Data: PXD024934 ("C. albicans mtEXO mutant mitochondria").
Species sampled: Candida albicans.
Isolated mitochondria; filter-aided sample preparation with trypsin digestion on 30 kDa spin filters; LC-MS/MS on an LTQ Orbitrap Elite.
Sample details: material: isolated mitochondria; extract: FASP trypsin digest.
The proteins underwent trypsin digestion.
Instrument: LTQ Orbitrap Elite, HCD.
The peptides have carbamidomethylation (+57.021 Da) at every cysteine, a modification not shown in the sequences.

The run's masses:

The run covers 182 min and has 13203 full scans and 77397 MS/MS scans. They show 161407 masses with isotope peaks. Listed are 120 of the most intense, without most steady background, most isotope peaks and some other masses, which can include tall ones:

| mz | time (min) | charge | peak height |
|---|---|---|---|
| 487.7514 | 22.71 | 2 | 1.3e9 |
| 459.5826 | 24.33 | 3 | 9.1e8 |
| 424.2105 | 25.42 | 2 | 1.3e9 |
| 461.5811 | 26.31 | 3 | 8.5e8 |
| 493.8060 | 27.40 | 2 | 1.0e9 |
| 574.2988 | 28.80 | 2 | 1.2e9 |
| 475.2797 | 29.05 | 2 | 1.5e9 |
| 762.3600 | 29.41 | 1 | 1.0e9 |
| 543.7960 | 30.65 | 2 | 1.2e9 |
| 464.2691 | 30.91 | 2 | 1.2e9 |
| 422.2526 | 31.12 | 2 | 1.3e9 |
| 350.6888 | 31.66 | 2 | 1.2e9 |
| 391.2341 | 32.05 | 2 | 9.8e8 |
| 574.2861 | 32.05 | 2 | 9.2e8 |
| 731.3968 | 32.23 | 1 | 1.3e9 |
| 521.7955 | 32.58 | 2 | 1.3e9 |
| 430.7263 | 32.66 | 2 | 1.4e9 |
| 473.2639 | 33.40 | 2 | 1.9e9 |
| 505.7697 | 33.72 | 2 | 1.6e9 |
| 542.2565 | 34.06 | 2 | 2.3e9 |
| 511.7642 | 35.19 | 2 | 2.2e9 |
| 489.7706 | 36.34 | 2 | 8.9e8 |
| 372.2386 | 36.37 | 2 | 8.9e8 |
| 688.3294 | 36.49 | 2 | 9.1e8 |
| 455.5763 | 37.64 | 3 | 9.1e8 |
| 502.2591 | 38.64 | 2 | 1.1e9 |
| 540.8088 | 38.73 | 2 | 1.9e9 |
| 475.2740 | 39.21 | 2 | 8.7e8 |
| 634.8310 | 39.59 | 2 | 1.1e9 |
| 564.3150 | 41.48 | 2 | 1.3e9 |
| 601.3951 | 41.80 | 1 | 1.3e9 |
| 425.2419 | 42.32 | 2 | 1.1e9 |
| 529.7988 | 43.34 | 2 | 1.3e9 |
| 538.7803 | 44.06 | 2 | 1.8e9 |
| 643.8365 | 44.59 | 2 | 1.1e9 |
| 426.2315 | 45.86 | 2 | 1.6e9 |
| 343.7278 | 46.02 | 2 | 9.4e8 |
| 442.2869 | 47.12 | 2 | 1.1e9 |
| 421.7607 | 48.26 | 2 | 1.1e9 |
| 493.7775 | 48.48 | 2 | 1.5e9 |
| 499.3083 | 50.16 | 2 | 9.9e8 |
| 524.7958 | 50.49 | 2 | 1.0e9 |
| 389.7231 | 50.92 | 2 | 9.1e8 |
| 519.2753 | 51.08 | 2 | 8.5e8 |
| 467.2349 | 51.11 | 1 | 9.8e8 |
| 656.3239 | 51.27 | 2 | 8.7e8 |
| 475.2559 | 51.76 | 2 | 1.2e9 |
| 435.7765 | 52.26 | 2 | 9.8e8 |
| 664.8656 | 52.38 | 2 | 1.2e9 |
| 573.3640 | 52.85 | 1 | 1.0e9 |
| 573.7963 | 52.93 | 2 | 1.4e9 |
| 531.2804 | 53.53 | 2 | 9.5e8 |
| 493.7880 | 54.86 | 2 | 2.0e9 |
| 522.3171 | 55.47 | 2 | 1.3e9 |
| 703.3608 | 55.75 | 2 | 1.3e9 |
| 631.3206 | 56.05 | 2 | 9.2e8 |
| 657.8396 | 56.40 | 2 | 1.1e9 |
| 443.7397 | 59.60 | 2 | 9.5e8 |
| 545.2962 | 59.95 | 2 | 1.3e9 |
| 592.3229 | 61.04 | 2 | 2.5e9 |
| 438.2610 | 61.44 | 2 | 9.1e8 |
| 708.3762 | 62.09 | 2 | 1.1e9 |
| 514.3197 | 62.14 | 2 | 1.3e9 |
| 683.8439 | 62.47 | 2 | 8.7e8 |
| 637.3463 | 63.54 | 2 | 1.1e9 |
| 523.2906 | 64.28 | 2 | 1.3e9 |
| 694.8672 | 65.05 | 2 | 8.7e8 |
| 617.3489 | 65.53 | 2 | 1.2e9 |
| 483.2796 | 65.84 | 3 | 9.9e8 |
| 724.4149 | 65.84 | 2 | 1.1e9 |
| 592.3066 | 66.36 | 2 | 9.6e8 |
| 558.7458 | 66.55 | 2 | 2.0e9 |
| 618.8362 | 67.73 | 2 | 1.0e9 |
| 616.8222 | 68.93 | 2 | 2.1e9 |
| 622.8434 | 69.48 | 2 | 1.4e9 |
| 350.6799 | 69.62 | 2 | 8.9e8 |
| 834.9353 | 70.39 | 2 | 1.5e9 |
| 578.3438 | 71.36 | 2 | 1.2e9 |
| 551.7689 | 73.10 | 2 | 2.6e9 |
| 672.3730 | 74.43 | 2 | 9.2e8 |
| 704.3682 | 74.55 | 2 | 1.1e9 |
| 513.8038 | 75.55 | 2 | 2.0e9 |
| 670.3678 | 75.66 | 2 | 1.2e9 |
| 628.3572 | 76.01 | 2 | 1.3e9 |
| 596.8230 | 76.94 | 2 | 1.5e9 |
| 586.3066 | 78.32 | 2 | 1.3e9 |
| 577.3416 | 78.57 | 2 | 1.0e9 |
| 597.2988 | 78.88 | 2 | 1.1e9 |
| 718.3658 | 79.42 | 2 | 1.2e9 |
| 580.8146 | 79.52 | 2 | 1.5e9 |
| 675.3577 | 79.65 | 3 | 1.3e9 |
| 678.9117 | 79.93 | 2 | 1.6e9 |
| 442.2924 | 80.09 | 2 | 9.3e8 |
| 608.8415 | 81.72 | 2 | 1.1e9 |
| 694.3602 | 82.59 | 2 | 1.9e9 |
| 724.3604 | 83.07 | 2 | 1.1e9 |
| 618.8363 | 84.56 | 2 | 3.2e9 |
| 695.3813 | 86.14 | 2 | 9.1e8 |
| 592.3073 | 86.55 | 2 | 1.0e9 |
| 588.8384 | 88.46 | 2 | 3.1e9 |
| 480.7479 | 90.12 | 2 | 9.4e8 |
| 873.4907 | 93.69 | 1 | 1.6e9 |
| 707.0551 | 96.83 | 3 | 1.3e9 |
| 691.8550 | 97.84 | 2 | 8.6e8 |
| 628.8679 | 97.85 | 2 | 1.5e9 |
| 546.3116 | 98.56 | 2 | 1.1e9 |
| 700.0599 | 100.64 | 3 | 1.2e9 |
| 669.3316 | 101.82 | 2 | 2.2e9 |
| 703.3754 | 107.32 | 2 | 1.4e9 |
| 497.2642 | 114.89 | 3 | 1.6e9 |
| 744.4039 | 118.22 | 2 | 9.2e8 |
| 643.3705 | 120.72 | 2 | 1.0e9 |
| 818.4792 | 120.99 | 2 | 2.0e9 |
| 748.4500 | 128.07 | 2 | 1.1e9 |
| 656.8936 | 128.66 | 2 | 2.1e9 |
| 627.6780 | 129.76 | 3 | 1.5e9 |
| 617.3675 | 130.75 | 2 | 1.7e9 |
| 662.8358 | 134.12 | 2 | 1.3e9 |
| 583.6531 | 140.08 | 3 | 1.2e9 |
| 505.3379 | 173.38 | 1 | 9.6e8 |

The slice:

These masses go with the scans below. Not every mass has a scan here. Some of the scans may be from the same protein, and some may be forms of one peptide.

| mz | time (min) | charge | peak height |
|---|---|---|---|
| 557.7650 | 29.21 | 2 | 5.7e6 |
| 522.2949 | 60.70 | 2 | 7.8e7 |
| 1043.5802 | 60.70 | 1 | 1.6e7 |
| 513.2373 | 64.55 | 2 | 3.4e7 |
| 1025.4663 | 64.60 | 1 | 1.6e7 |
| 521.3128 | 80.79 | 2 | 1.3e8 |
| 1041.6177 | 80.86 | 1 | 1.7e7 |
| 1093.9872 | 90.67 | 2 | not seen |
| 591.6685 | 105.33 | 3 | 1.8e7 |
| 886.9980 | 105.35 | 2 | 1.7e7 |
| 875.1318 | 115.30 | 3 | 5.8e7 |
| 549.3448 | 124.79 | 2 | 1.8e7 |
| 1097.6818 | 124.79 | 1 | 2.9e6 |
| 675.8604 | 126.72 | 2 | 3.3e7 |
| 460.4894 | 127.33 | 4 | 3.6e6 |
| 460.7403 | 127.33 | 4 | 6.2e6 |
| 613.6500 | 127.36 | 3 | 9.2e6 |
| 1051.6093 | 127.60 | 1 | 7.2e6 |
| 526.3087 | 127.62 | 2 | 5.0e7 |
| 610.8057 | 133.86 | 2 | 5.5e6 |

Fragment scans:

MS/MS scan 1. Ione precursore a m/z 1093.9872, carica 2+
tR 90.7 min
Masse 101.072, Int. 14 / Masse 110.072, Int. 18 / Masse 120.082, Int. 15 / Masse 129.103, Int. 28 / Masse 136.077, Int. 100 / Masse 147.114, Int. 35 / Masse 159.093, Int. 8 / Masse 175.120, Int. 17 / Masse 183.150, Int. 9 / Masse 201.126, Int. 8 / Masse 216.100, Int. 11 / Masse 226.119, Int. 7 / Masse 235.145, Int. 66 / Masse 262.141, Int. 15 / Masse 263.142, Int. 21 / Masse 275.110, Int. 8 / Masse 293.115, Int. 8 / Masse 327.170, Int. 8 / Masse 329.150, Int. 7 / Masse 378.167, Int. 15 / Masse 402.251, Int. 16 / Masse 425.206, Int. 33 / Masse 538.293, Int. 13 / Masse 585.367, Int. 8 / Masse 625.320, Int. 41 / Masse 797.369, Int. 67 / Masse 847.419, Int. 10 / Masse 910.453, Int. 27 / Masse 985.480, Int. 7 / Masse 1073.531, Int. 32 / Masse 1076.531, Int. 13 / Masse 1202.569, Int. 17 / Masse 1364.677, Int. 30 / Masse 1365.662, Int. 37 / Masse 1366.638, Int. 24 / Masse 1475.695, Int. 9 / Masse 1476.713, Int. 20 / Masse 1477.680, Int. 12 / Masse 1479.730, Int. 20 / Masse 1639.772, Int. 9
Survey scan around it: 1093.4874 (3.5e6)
Proposed peptides:
1) YVDNGGSQYEYIGDSIYDK at M+1 90%
2) YVDN(+0.98)GGSQYEYIGDSIYDK 10%
The extra dalton could be deamidation or an isotope peak.
From: Derlin (CAALFM_CR10810CA, A0A1D8PUC4)
Fragment assignments for the leading candidate:
imm(Y): 136.077
y7+: 797.369
a2+: 235.145
y5+: 625.320
y1+: 147.114
y3+: 425.206
y9+: 1073.531
y1-H2O+: 129.103
y8+: 910.453
b2+: 263.142
y10+: 1202.569
y2+: 262.141
b3+: 378.167
imm(Q): 101.072
y4+: 538.293
int. SQ: 216.100
y12-H2O+: 1475.695
int. SI: 201.126
int. YE: 293.115
int. VDN: 329.150

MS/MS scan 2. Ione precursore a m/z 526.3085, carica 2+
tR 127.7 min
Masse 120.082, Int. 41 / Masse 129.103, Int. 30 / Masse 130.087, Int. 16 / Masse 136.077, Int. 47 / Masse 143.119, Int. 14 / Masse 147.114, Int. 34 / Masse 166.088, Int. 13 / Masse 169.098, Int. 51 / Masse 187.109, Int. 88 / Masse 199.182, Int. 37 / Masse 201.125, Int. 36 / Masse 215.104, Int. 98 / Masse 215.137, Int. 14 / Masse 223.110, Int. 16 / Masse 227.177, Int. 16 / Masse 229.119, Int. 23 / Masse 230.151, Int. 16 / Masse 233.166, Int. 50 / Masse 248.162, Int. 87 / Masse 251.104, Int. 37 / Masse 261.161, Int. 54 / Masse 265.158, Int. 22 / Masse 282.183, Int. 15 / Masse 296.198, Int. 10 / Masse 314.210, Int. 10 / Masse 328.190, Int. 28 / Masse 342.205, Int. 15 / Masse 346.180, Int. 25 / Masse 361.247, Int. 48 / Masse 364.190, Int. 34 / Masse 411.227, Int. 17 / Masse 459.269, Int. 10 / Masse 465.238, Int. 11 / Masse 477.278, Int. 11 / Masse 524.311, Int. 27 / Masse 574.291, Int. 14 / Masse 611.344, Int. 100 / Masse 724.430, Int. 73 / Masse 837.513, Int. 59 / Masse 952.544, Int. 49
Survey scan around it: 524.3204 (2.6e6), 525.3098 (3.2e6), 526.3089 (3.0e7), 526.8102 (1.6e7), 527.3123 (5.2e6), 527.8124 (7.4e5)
Proposed peptides:
1) VDLLSYLTK 99%
From: Cystathionine beta-synthase (CYS4, Q59T95)
Fragment assignments:
y5+: 611.344
b2+: 215.104
a2+: 187.109
y2+: 248.162
y6+: 724.430
y7+: 837.513
y8+: 952.544
y3+: 361.247
imm(Y): 136.077
int. LL-CO: 199.182
int. SY: 251.104
int. LS: 201.125
int. LSY: 364.190
y1+: 147.114
y1-H2O+: 129.103
b3+: 328.190
y4+: 524.311
int. LSY-H2O: 346.180
int. DL: 229.119
y2-H2O+: 230.151
y1-NH3+: 130.087
int. LL: 227.177
int. SY-CO: 223.110
int. DLL: 342.205
int. SYLT: 465.238
int. LLS-H2O: 296.198
int. LLS: 314.210

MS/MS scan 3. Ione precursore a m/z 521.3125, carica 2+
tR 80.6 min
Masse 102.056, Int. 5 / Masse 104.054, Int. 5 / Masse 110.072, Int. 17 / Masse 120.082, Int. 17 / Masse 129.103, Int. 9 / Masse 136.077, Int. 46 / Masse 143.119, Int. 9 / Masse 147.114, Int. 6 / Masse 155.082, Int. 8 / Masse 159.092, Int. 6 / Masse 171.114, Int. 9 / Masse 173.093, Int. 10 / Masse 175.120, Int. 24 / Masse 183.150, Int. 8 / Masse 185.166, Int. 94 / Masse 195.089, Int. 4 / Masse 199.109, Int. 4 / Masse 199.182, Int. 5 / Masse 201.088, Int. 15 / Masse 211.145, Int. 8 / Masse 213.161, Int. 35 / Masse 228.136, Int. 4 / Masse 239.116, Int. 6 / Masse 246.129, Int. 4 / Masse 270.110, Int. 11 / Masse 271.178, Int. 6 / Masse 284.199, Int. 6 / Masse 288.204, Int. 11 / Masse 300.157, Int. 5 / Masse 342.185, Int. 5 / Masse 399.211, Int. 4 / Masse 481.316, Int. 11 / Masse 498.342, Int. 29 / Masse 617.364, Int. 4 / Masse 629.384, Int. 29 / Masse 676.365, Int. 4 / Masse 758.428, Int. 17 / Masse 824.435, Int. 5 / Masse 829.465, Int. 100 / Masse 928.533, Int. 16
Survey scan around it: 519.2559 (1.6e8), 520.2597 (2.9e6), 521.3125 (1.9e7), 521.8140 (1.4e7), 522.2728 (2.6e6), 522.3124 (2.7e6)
Proposed peptides:
1) IVAEMPIIR 99%
From: Mitochondrial 54S ribosomal protein YmL20 (CAALFM_C503410CA, Q59QT4)
Fragment assignments:
y7+: 829.465
a2+: 185.166
b2+: 213.161
y5+: 629.384
y4+: 498.342
y1+: 175.120
y6+: 758.428
y8+: 928.533
int. AE: 201.088
y4-NH3+: 481.316
y2+: 288.204
int. AE-CO: 173.093
int. VA: 171.114
int. VA-CO: 143.119
int. PI-CO: 183.150
int. PI: 211.145
y2-NH3+: 271.178
b3+: 284.199
int. VAE: 300.157
imm(M): 104.054
imm(E): 102.056
int. MPI: 342.185

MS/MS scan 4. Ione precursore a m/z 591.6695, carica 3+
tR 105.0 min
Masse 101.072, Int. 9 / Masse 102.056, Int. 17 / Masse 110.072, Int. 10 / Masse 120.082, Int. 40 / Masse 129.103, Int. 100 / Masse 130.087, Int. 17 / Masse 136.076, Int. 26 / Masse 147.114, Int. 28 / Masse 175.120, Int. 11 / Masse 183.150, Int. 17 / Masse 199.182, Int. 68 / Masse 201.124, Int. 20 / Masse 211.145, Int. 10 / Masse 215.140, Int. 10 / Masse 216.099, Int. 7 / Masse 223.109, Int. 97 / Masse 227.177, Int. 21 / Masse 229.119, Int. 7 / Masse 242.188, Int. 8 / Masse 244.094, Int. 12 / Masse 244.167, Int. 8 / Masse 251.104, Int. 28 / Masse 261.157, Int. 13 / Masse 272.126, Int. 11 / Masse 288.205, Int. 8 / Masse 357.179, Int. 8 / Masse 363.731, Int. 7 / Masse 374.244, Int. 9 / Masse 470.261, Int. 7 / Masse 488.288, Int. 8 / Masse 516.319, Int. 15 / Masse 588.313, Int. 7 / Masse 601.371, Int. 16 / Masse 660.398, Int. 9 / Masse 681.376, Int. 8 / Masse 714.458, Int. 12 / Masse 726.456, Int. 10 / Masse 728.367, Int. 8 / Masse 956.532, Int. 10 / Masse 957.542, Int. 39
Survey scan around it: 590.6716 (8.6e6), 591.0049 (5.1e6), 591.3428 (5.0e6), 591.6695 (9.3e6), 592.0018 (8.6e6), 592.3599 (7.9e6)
Proposed peptides:
1) SYEPIKLDTPLAALNK 90%
From: Cystathionine beta-synthase (CYS4, Q59T95)
Fragment assignments:
y1-H2O+: 129.103
a2+: 223.109
y1+: 147.114
b2+: 251.104
imm(Y): 136.076
imm(E): 102.056
y1-NH3+: 130.087
y5+: 516.319
y2+: 261.157
y7+: 726.456
y3+: 374.244
y7++: 363.731
Likely also present: LINEILNNIK, 2+, precursor 592.36. Ions: b2+ 227.177, b4+ 470.261, y4+ 488.288, y5+ 601.371, y6+ 714.458, y8+ 957.542

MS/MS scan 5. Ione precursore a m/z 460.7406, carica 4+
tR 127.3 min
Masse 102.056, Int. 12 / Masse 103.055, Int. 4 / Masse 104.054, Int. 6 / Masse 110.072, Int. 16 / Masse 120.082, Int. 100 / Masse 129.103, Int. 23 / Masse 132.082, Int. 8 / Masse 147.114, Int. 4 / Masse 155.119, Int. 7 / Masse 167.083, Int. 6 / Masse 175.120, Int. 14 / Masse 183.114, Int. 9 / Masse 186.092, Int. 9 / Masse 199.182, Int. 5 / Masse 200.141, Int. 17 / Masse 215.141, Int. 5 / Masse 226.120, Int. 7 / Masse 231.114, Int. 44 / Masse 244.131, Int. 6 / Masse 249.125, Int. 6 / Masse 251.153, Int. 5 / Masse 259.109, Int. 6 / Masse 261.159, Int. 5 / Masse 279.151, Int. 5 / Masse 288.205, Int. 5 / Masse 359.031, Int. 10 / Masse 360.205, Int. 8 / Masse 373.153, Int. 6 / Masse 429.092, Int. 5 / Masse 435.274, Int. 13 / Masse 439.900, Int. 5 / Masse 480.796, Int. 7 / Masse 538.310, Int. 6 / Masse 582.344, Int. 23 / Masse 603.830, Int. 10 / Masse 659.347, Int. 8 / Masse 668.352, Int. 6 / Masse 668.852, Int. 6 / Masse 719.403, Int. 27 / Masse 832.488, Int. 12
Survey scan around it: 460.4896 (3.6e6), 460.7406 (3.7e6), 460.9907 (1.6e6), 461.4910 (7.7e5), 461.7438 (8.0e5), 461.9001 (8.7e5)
Proposed peptides:
1) EFNIEMDKLHFFLR at M+1 99%
From: Mitochondrial 54S ribosomal protein YmL20 (CAALFM_C503410CA, Q59QT4)
Fragment assignments:
imm(F): 120.082
y5+: 719.403
y4+: 582.344
imm(H): 110.072
y1+: 175.120
y3+: 435.274
a1+: 102.056
y6+: 832.488
y9++: 603.830
y10-H2O++: 659.347
y5++: 360.205
y7++: 480.796
y10++ iso1: 668.852
b2-H2O+: 259.109
a2+: 249.125
b3-H2O+: 373.153
int. DK: 244.131
y10++: 668.352
imm(M): 104.054
y8++: 538.310
y2+: 288.205
int. LH: 251.153

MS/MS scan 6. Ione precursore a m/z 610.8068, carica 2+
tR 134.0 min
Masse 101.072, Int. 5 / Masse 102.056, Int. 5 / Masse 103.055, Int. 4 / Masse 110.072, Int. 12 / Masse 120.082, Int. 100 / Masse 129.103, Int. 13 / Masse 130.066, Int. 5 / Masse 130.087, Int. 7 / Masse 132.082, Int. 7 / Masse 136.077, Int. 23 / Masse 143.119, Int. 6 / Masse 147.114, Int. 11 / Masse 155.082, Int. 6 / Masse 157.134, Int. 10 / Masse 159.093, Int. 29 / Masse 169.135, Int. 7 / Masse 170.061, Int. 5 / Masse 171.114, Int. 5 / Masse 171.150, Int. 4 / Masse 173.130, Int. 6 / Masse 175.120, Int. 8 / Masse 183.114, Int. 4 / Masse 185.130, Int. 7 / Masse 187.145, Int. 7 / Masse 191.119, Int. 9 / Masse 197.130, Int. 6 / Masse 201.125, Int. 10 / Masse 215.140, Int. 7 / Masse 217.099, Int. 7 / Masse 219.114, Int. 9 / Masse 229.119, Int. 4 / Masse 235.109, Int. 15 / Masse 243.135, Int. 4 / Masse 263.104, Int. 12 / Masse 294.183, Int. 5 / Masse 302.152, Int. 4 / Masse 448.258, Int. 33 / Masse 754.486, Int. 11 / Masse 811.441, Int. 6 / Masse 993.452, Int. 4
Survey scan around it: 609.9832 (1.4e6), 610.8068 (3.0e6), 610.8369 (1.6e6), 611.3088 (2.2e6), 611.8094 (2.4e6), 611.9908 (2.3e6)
Proposed peptides:
1) FDFSYLPGFK 99%
From: Mannosyltransferase (KTR4, Q59QH4)
Fragment assignments:
imm(F): 120.082
y4+: 448.258
imm(Y): 136.077
a2+: 235.109
y1-H2O+: 129.103
b2+: 263.104
y1+: 147.114
y1-NH3+: 130.087
y7+: 811.441
int. PG: 155.082
y2+: 294.183
int. PGF: 302.152

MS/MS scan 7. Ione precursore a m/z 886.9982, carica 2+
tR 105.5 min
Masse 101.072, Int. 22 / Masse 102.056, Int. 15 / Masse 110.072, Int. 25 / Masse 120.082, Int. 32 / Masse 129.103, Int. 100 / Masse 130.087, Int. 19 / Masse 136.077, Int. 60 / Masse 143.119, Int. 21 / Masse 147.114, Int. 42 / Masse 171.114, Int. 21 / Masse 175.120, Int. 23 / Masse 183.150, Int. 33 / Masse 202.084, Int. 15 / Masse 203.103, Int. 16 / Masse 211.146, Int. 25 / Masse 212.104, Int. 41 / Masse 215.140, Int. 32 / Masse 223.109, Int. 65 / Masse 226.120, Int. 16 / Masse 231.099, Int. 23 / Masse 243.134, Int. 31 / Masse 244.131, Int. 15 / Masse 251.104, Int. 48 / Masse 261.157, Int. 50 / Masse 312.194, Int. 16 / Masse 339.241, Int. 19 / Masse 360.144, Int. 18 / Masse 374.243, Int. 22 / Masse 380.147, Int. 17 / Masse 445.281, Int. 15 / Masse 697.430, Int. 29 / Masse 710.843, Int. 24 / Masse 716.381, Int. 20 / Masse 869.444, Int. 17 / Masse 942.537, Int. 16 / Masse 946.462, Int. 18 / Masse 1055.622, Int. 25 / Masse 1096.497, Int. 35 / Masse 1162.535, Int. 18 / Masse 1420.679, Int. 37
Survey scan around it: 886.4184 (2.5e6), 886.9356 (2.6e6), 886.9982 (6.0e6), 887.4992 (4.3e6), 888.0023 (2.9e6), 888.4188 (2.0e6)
The same neutral mass as scan 4, in a different charge state and at about the same time. Recurring here: that scan's b2+, y1+, y2+ and y3+.
Proposed peptides:
1) SYEPIKLDTPLAALNK 99%
From: Cystathionine beta-synthase (CYS4, Q59T95)
Fragment assignments:
y1-H2O+: 129.103
a2+: 223.109
imm(Y): 136.077
y2+: 261.157
b2+: 251.104
y1+: 147.114
y13++: 697.430
y10+: 1055.622
y3+: 374.243
y1-NH3+: 130.087
int. PIK: 339.241
b3+: 380.147
int. TPL: 312.194
y9+: 942.537
y2-NH3+: 244.131
imm(E): 102.056
y4+: 445.281

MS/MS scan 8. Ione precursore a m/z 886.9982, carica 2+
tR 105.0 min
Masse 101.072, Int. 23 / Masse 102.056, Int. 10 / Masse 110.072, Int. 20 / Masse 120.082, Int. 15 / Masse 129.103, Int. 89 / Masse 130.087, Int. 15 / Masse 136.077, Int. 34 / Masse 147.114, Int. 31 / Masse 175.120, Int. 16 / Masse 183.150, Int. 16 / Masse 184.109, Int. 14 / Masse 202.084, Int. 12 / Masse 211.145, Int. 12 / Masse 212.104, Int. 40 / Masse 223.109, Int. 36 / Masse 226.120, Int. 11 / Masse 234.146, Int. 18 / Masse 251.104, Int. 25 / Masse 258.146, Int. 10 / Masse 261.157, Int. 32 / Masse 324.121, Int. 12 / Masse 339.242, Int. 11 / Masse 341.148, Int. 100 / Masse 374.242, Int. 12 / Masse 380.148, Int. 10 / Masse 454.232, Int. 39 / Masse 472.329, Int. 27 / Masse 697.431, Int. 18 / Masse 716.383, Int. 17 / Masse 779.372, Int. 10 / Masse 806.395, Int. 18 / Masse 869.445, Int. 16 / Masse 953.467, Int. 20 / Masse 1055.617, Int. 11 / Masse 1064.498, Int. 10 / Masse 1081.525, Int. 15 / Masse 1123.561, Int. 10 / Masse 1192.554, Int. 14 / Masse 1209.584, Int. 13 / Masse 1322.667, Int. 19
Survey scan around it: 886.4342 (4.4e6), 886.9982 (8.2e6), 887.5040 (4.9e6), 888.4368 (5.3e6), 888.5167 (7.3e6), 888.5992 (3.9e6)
The same precursor as scan 7. Shared peaks include scan 7's b2+, b3+, y1+, y2+, y3+, y10+ and y13++.
Proposed peptides:
1) SYEPIKLDTPLAALNK 90%
From: Cystathionine beta-synthase (CYS4, Q59T95)
Fragment assignments:
y1-H2O+: 129.103
a2+: 223.109
imm(Y): 136.077
y2+: 261.157
y1+: 147.114
b2+: 251.104
y13++: 697.431
y1-NH3+: 130.087
y3+: 374.242
y10+: 1055.617
int. PIK: 339.242
imm(E): 102.056
b3+: 380.148

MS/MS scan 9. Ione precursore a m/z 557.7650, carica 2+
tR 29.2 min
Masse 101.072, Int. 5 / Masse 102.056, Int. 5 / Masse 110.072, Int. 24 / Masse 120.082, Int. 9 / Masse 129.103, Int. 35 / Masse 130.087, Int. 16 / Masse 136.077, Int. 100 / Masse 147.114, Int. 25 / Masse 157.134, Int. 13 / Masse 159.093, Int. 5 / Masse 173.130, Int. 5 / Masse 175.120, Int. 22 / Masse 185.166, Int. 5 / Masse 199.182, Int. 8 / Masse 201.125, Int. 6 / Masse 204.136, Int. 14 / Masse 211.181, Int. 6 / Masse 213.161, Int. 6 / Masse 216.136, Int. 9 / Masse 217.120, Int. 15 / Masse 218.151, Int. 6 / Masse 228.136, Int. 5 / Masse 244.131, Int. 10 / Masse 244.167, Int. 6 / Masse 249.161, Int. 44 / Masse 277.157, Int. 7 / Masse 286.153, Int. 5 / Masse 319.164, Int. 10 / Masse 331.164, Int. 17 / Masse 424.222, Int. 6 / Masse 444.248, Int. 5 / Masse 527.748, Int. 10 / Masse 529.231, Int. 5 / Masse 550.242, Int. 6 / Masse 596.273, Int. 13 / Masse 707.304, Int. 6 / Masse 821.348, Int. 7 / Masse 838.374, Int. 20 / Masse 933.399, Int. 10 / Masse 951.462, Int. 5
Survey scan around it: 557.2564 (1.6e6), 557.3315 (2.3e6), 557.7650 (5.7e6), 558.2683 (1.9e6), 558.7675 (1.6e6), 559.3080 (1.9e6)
Proposed peptides:
1) YLNQGDNYK 99%
From: Mannosyltransferase (KTR4, Q59QH4)
Fragment assignments:
imm(Y): 136.077
a2+: 249.161
y1-H2O+: 129.103
y1+: 147.114
y7+: 838.374
y1-NH3+: 130.087
y5+: 596.273
b2+: 277.157
y7-NH3+: 821.348
y3+: 424.222
y6-NH3+: 707.304
imm(Q): 101.072
int. LN: 228.136
y8+: 951.462

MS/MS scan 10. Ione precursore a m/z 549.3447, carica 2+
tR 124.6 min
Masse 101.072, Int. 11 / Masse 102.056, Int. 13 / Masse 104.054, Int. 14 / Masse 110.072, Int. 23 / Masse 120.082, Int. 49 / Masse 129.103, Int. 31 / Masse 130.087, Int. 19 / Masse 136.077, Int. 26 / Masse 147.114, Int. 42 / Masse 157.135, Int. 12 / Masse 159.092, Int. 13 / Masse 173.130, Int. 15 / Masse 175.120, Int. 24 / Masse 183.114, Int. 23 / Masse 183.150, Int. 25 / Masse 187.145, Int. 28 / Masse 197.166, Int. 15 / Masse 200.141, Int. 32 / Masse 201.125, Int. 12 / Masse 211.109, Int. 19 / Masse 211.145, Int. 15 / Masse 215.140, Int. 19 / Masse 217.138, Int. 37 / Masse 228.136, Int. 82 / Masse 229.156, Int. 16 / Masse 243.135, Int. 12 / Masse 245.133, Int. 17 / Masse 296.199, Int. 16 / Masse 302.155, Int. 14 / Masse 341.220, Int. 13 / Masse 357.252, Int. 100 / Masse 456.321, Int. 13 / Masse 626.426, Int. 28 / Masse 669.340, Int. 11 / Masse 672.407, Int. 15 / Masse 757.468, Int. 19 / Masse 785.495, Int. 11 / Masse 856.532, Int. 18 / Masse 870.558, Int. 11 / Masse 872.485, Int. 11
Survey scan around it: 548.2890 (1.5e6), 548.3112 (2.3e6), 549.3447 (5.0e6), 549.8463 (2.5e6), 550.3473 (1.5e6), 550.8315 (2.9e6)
Proposed peptides:
1) INLMGIVPIK 99%
From: Derlin (CAALFM_CR10810CA, A0A1D8PUC4)
Fragment assignments:
y3+: 357.252
b2+: 228.136
y1+: 147.114
int. LM-CO: 217.138
a2+: 200.141
y1-H2O+: 129.103
y6+: 626.426
int. PI-CO: 183.150
y7+: 757.468
b2-NH3+: 211.109
y1-NH3+: 130.087
int. LM: 245.133
int. PI: 211.145
int. LMG: 302.155
imm(M): 104.054
b3+: 341.220
y4+: 456.321
y8+: 870.558

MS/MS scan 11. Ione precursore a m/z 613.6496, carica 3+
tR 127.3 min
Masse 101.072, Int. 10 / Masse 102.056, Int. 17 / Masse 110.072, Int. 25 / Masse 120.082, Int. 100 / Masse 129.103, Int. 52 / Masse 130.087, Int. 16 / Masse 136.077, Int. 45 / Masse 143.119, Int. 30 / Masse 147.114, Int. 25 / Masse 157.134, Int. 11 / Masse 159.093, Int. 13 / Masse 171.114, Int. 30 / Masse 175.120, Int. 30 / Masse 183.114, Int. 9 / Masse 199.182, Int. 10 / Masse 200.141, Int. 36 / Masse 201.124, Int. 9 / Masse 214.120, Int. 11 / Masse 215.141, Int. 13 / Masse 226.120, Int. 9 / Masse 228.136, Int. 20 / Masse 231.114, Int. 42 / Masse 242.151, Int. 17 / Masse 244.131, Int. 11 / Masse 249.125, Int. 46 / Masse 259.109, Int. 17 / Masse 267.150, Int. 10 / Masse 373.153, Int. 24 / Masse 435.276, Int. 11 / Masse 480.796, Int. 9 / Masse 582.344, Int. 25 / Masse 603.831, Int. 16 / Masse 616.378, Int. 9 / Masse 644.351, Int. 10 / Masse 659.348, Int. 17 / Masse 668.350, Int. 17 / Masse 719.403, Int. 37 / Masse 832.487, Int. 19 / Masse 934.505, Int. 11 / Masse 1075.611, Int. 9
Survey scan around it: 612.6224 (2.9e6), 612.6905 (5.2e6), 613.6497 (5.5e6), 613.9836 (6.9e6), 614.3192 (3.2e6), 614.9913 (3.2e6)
Proposed peptides:
1) EFNIEMDKLHFFLR 99%
From: Mitochondrial 54S ribosomal protein YmL20 (CAALFM_C503410CA, Q59QT4)
Fragment assignments:
imm(F): 120.082
a2+: 249.125
y5+: 719.403
int. NI-CO: 200.141
y1+: 175.120
imm(H): 110.072
y4+: 582.344
b3-H2O+: 373.153
int. NI: 228.136
y6+: 832.487
b2-H2O+: 259.109
y10-H2O++: 659.348
a1+: 102.056
y10++: 668.350
y9++: 603.831
int. DK: 244.131
y3+: 435.276
y8+: 1075.611
y7++: 480.796

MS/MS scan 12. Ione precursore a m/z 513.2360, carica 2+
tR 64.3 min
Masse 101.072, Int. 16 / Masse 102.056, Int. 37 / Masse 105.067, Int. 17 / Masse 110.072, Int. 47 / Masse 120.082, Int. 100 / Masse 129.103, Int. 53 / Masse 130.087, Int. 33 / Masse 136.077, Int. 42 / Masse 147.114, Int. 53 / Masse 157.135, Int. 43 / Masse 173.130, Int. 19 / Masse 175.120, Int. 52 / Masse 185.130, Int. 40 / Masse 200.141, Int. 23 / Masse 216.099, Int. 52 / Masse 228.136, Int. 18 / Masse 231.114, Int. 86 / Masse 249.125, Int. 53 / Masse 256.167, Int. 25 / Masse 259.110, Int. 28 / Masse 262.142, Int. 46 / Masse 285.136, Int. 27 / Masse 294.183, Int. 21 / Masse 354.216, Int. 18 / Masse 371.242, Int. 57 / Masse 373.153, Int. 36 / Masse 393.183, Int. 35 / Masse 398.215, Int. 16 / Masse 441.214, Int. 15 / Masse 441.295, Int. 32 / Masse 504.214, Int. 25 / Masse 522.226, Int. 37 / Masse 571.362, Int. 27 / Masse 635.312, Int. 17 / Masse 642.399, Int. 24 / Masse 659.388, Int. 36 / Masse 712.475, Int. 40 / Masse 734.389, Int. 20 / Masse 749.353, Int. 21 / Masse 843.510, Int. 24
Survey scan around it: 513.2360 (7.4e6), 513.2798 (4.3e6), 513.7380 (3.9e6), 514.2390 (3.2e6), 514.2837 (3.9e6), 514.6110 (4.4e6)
Proposed peptides:
1) EFNIEMDK 99%
From: Mitochondrial 54S ribosomal protein YmL20 (CAALFM_C503410CA, Q59QT4)
Fragment assignments:
imm(F): 120.082
y1-H2O+: 129.103
a2+: 249.125
y1+: 147.114
y2+: 262.142
y4+: 522.226
a1+: 102.056
b3-H2O+: 373.153
y3+: 393.183
y1-NH3+: 130.087
b2-H2O+: 259.110
y4-H2O+: 504.214
y6+: 749.353
y5+: 635.312

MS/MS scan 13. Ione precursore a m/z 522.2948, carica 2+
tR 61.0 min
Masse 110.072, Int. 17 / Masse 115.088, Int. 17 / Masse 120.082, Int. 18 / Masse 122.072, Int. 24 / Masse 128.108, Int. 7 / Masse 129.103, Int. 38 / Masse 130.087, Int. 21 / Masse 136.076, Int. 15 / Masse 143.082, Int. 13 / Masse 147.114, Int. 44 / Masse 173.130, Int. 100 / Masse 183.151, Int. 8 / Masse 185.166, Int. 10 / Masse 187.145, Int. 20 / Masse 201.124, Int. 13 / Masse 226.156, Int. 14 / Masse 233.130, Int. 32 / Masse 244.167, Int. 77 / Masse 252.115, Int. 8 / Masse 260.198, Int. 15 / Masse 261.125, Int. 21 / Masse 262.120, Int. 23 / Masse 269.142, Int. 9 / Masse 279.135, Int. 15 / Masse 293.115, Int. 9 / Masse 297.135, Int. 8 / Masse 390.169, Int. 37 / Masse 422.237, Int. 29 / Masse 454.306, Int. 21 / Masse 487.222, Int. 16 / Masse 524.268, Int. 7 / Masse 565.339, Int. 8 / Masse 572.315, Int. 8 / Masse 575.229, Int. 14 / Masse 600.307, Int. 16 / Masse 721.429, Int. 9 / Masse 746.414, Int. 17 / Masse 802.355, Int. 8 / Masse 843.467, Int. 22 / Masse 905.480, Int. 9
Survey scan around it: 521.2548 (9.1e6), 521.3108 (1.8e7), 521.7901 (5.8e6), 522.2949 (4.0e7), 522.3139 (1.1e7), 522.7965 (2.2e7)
Proposed peptides:
1) SIPYEPIPK 99%
From: Mitochondrial 54S ribosomal protein YmL20 (CAALFM_C503410CA, Q59QT4)
Fragment assignments:
a2+: 173.130
y2+: 244.167
y1+: 147.114
y1-H2O+: 129.103
int. PYE: 390.169
int. PY-CO: 233.130
y7++: 422.237
y7+: 843.467
y1-NH3+: 130.087
y4+: 454.306
int. PY: 261.125
y6+: 746.414
int. PYEPI: 600.307
int. PYEP: 487.222
imm(Y): 136.076
y2-H2O+: 226.156
b2+: 201.124
int. YE: 293.115
y5-H2O+: 565.339

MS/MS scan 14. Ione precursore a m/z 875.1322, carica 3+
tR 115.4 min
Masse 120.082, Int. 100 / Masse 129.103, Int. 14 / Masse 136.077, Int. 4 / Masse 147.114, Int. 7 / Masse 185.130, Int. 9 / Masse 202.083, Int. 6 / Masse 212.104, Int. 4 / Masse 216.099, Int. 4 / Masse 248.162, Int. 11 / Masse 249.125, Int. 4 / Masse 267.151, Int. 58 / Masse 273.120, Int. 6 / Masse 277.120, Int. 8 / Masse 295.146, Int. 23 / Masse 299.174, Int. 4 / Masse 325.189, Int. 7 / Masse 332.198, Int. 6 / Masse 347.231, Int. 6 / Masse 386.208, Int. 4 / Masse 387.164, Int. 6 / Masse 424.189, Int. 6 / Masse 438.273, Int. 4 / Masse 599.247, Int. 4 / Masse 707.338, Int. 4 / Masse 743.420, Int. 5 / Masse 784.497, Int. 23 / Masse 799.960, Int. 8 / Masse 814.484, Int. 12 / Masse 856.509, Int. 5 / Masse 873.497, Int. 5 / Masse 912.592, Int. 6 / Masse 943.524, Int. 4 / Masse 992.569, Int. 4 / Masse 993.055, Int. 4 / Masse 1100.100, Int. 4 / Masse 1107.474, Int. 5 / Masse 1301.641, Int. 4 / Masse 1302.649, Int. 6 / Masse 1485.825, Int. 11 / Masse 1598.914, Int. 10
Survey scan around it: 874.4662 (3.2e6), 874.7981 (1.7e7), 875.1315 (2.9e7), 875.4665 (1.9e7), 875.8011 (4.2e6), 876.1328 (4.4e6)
Proposed peptides:
1) FFETNSNAIITDDELKPVQIVTK at M+1 98%
From: Cystathionine beta-synthase (CYS4, Q59T95)
Fragment assignments:
imm(F): 120.082
a2+: 267.151
y7+: 784.497
b2+: 295.146
y1-H2O+: 129.103
y2+: 248.162
y13+: 1485.825
y14+: 1598.914
int. AI: 185.130
int. FE: 277.120
y14++: 799.960
int. PVQ: 325.189
y1+: 147.114
y8+: 912.592
y3+: 347.231
int. NSNA: 387.164
int. SNA: 273.120
int. NS: 202.083
b3+: 424.189
y15++: 856.509
y13++: 743.420
int. PVQI: 438.273
int. FE-CO: 249.125
int. TN: 216.099
int. SNAI: 386.208
int. NAI: 299.174
y20++: 1100.100

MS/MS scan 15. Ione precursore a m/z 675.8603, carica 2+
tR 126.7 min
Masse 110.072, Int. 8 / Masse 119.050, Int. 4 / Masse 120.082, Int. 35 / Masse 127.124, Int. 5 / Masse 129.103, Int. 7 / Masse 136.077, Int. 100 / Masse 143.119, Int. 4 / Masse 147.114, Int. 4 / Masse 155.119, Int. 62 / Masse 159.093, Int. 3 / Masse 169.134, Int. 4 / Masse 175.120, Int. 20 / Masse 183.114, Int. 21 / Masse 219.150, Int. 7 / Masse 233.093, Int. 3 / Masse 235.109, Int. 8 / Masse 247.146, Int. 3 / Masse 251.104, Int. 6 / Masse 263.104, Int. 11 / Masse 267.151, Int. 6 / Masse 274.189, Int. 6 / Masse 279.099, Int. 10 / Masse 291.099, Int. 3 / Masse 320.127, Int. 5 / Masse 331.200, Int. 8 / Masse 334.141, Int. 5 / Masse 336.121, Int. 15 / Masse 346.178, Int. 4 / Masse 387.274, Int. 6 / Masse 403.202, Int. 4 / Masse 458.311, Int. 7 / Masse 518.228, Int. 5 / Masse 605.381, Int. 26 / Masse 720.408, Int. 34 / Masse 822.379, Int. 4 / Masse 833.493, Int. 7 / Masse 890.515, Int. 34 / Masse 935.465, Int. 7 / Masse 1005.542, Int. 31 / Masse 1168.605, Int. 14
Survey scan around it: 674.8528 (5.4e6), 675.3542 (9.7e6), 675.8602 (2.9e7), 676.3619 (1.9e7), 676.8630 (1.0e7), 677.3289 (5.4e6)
Proposed peptides: none found

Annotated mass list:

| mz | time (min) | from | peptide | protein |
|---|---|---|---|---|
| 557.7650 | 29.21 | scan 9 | YLNQGDNYK | KTR4 |
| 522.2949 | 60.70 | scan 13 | SIPYEPIPK | Mitochondrial 54S ribosomal protein YmL20 (Q59QT4) |
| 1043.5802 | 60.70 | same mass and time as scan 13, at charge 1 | SIPYEPIPK | Mitochondrial 54S ribosomal protein YmL20 (Q59QT4) |
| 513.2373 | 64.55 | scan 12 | EFNIEMDK | Mitochondrial 54S ribosomal protein YmL20 (Q59QT4) |
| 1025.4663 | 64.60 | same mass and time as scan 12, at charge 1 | EFNIEMDK | Mitochondrial 54S ribosomal protein YmL20 (Q59QT4) |
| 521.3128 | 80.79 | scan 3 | IVAEMPIIR | Mitochondrial 54S ribosomal protein YmL20 (Q59QT4) |
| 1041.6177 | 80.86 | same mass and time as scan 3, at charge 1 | IVAEMPIIR | Mitochondrial 54S ribosomal protein YmL20 (Q59QT4) |
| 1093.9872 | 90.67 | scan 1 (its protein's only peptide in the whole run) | YVDNGGSQYEYIGDSIYDK at M+1 | Derlin (A0A1D8PUC4) (rests on one peptide) |
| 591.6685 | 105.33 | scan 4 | SYEPIKLDTPLAALNK | CYS4 |
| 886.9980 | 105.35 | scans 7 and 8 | SYEPIKLDTPLAALNK | CYS4 |
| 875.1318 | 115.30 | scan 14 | FFETNSNAIITDDELKPVQIVTK at M+1 | CYS4 |
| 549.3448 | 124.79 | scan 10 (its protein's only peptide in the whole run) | INLMGIVPIK | Derlin (A0A1D8PUC4) (rests on one peptide) |
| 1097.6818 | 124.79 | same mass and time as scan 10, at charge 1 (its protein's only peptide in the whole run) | INLMGIVPIK | Derlin (A0A1D8PUC4) (rests on one peptide) |
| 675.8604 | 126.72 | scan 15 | unassigned | - |
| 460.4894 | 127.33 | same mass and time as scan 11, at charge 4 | EFNIEMDKLHFFLR | Mitochondrial 54S ribosomal protein YmL20 (Q59QT4) |
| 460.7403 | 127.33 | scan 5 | EFNIEMDKLHFFLR at M+1 | Mitochondrial 54S ribosomal protein YmL20 (Q59QT4) |
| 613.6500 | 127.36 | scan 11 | EFNIEMDKLHFFLR | Mitochondrial 54S ribosomal protein YmL20 (Q59QT4) |
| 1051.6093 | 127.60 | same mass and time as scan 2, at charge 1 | VDLLSYLTK | CYS4 |
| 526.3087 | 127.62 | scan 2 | VDLLSYLTK | CYS4 |
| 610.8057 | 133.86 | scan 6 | FDFSYLPGFK | KTR4 |

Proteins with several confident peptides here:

- Scans 1 and 10: 2 peptides of Derlin (CAALFM_CR10810CA, A0A1D8PUC4). These scans cover residues 175-184 and 254-272 of its 331 residues.
- Scans 2, 4, 7, 8 and 14: 3 peptides of Cystathionine beta-synthase (CYS4, Q59T95). These scans cover residues 445-492 of its 496 residues.
- Scans 3, 5, 11, 12 and 13: 4 peptides of Mitochondrial 54S ribosomal protein YmL20 (CAALFM_C503410CA, Q59QT4). These scans cover residues 13-21, 80-88 and 127-140 of its 173 residues.
- Scans 6 and 9: 2 peptides of Mannosyltransferase (KTR4, Q59QH4). These scans cover residues 61-70 and 331-339 of its 480 residues.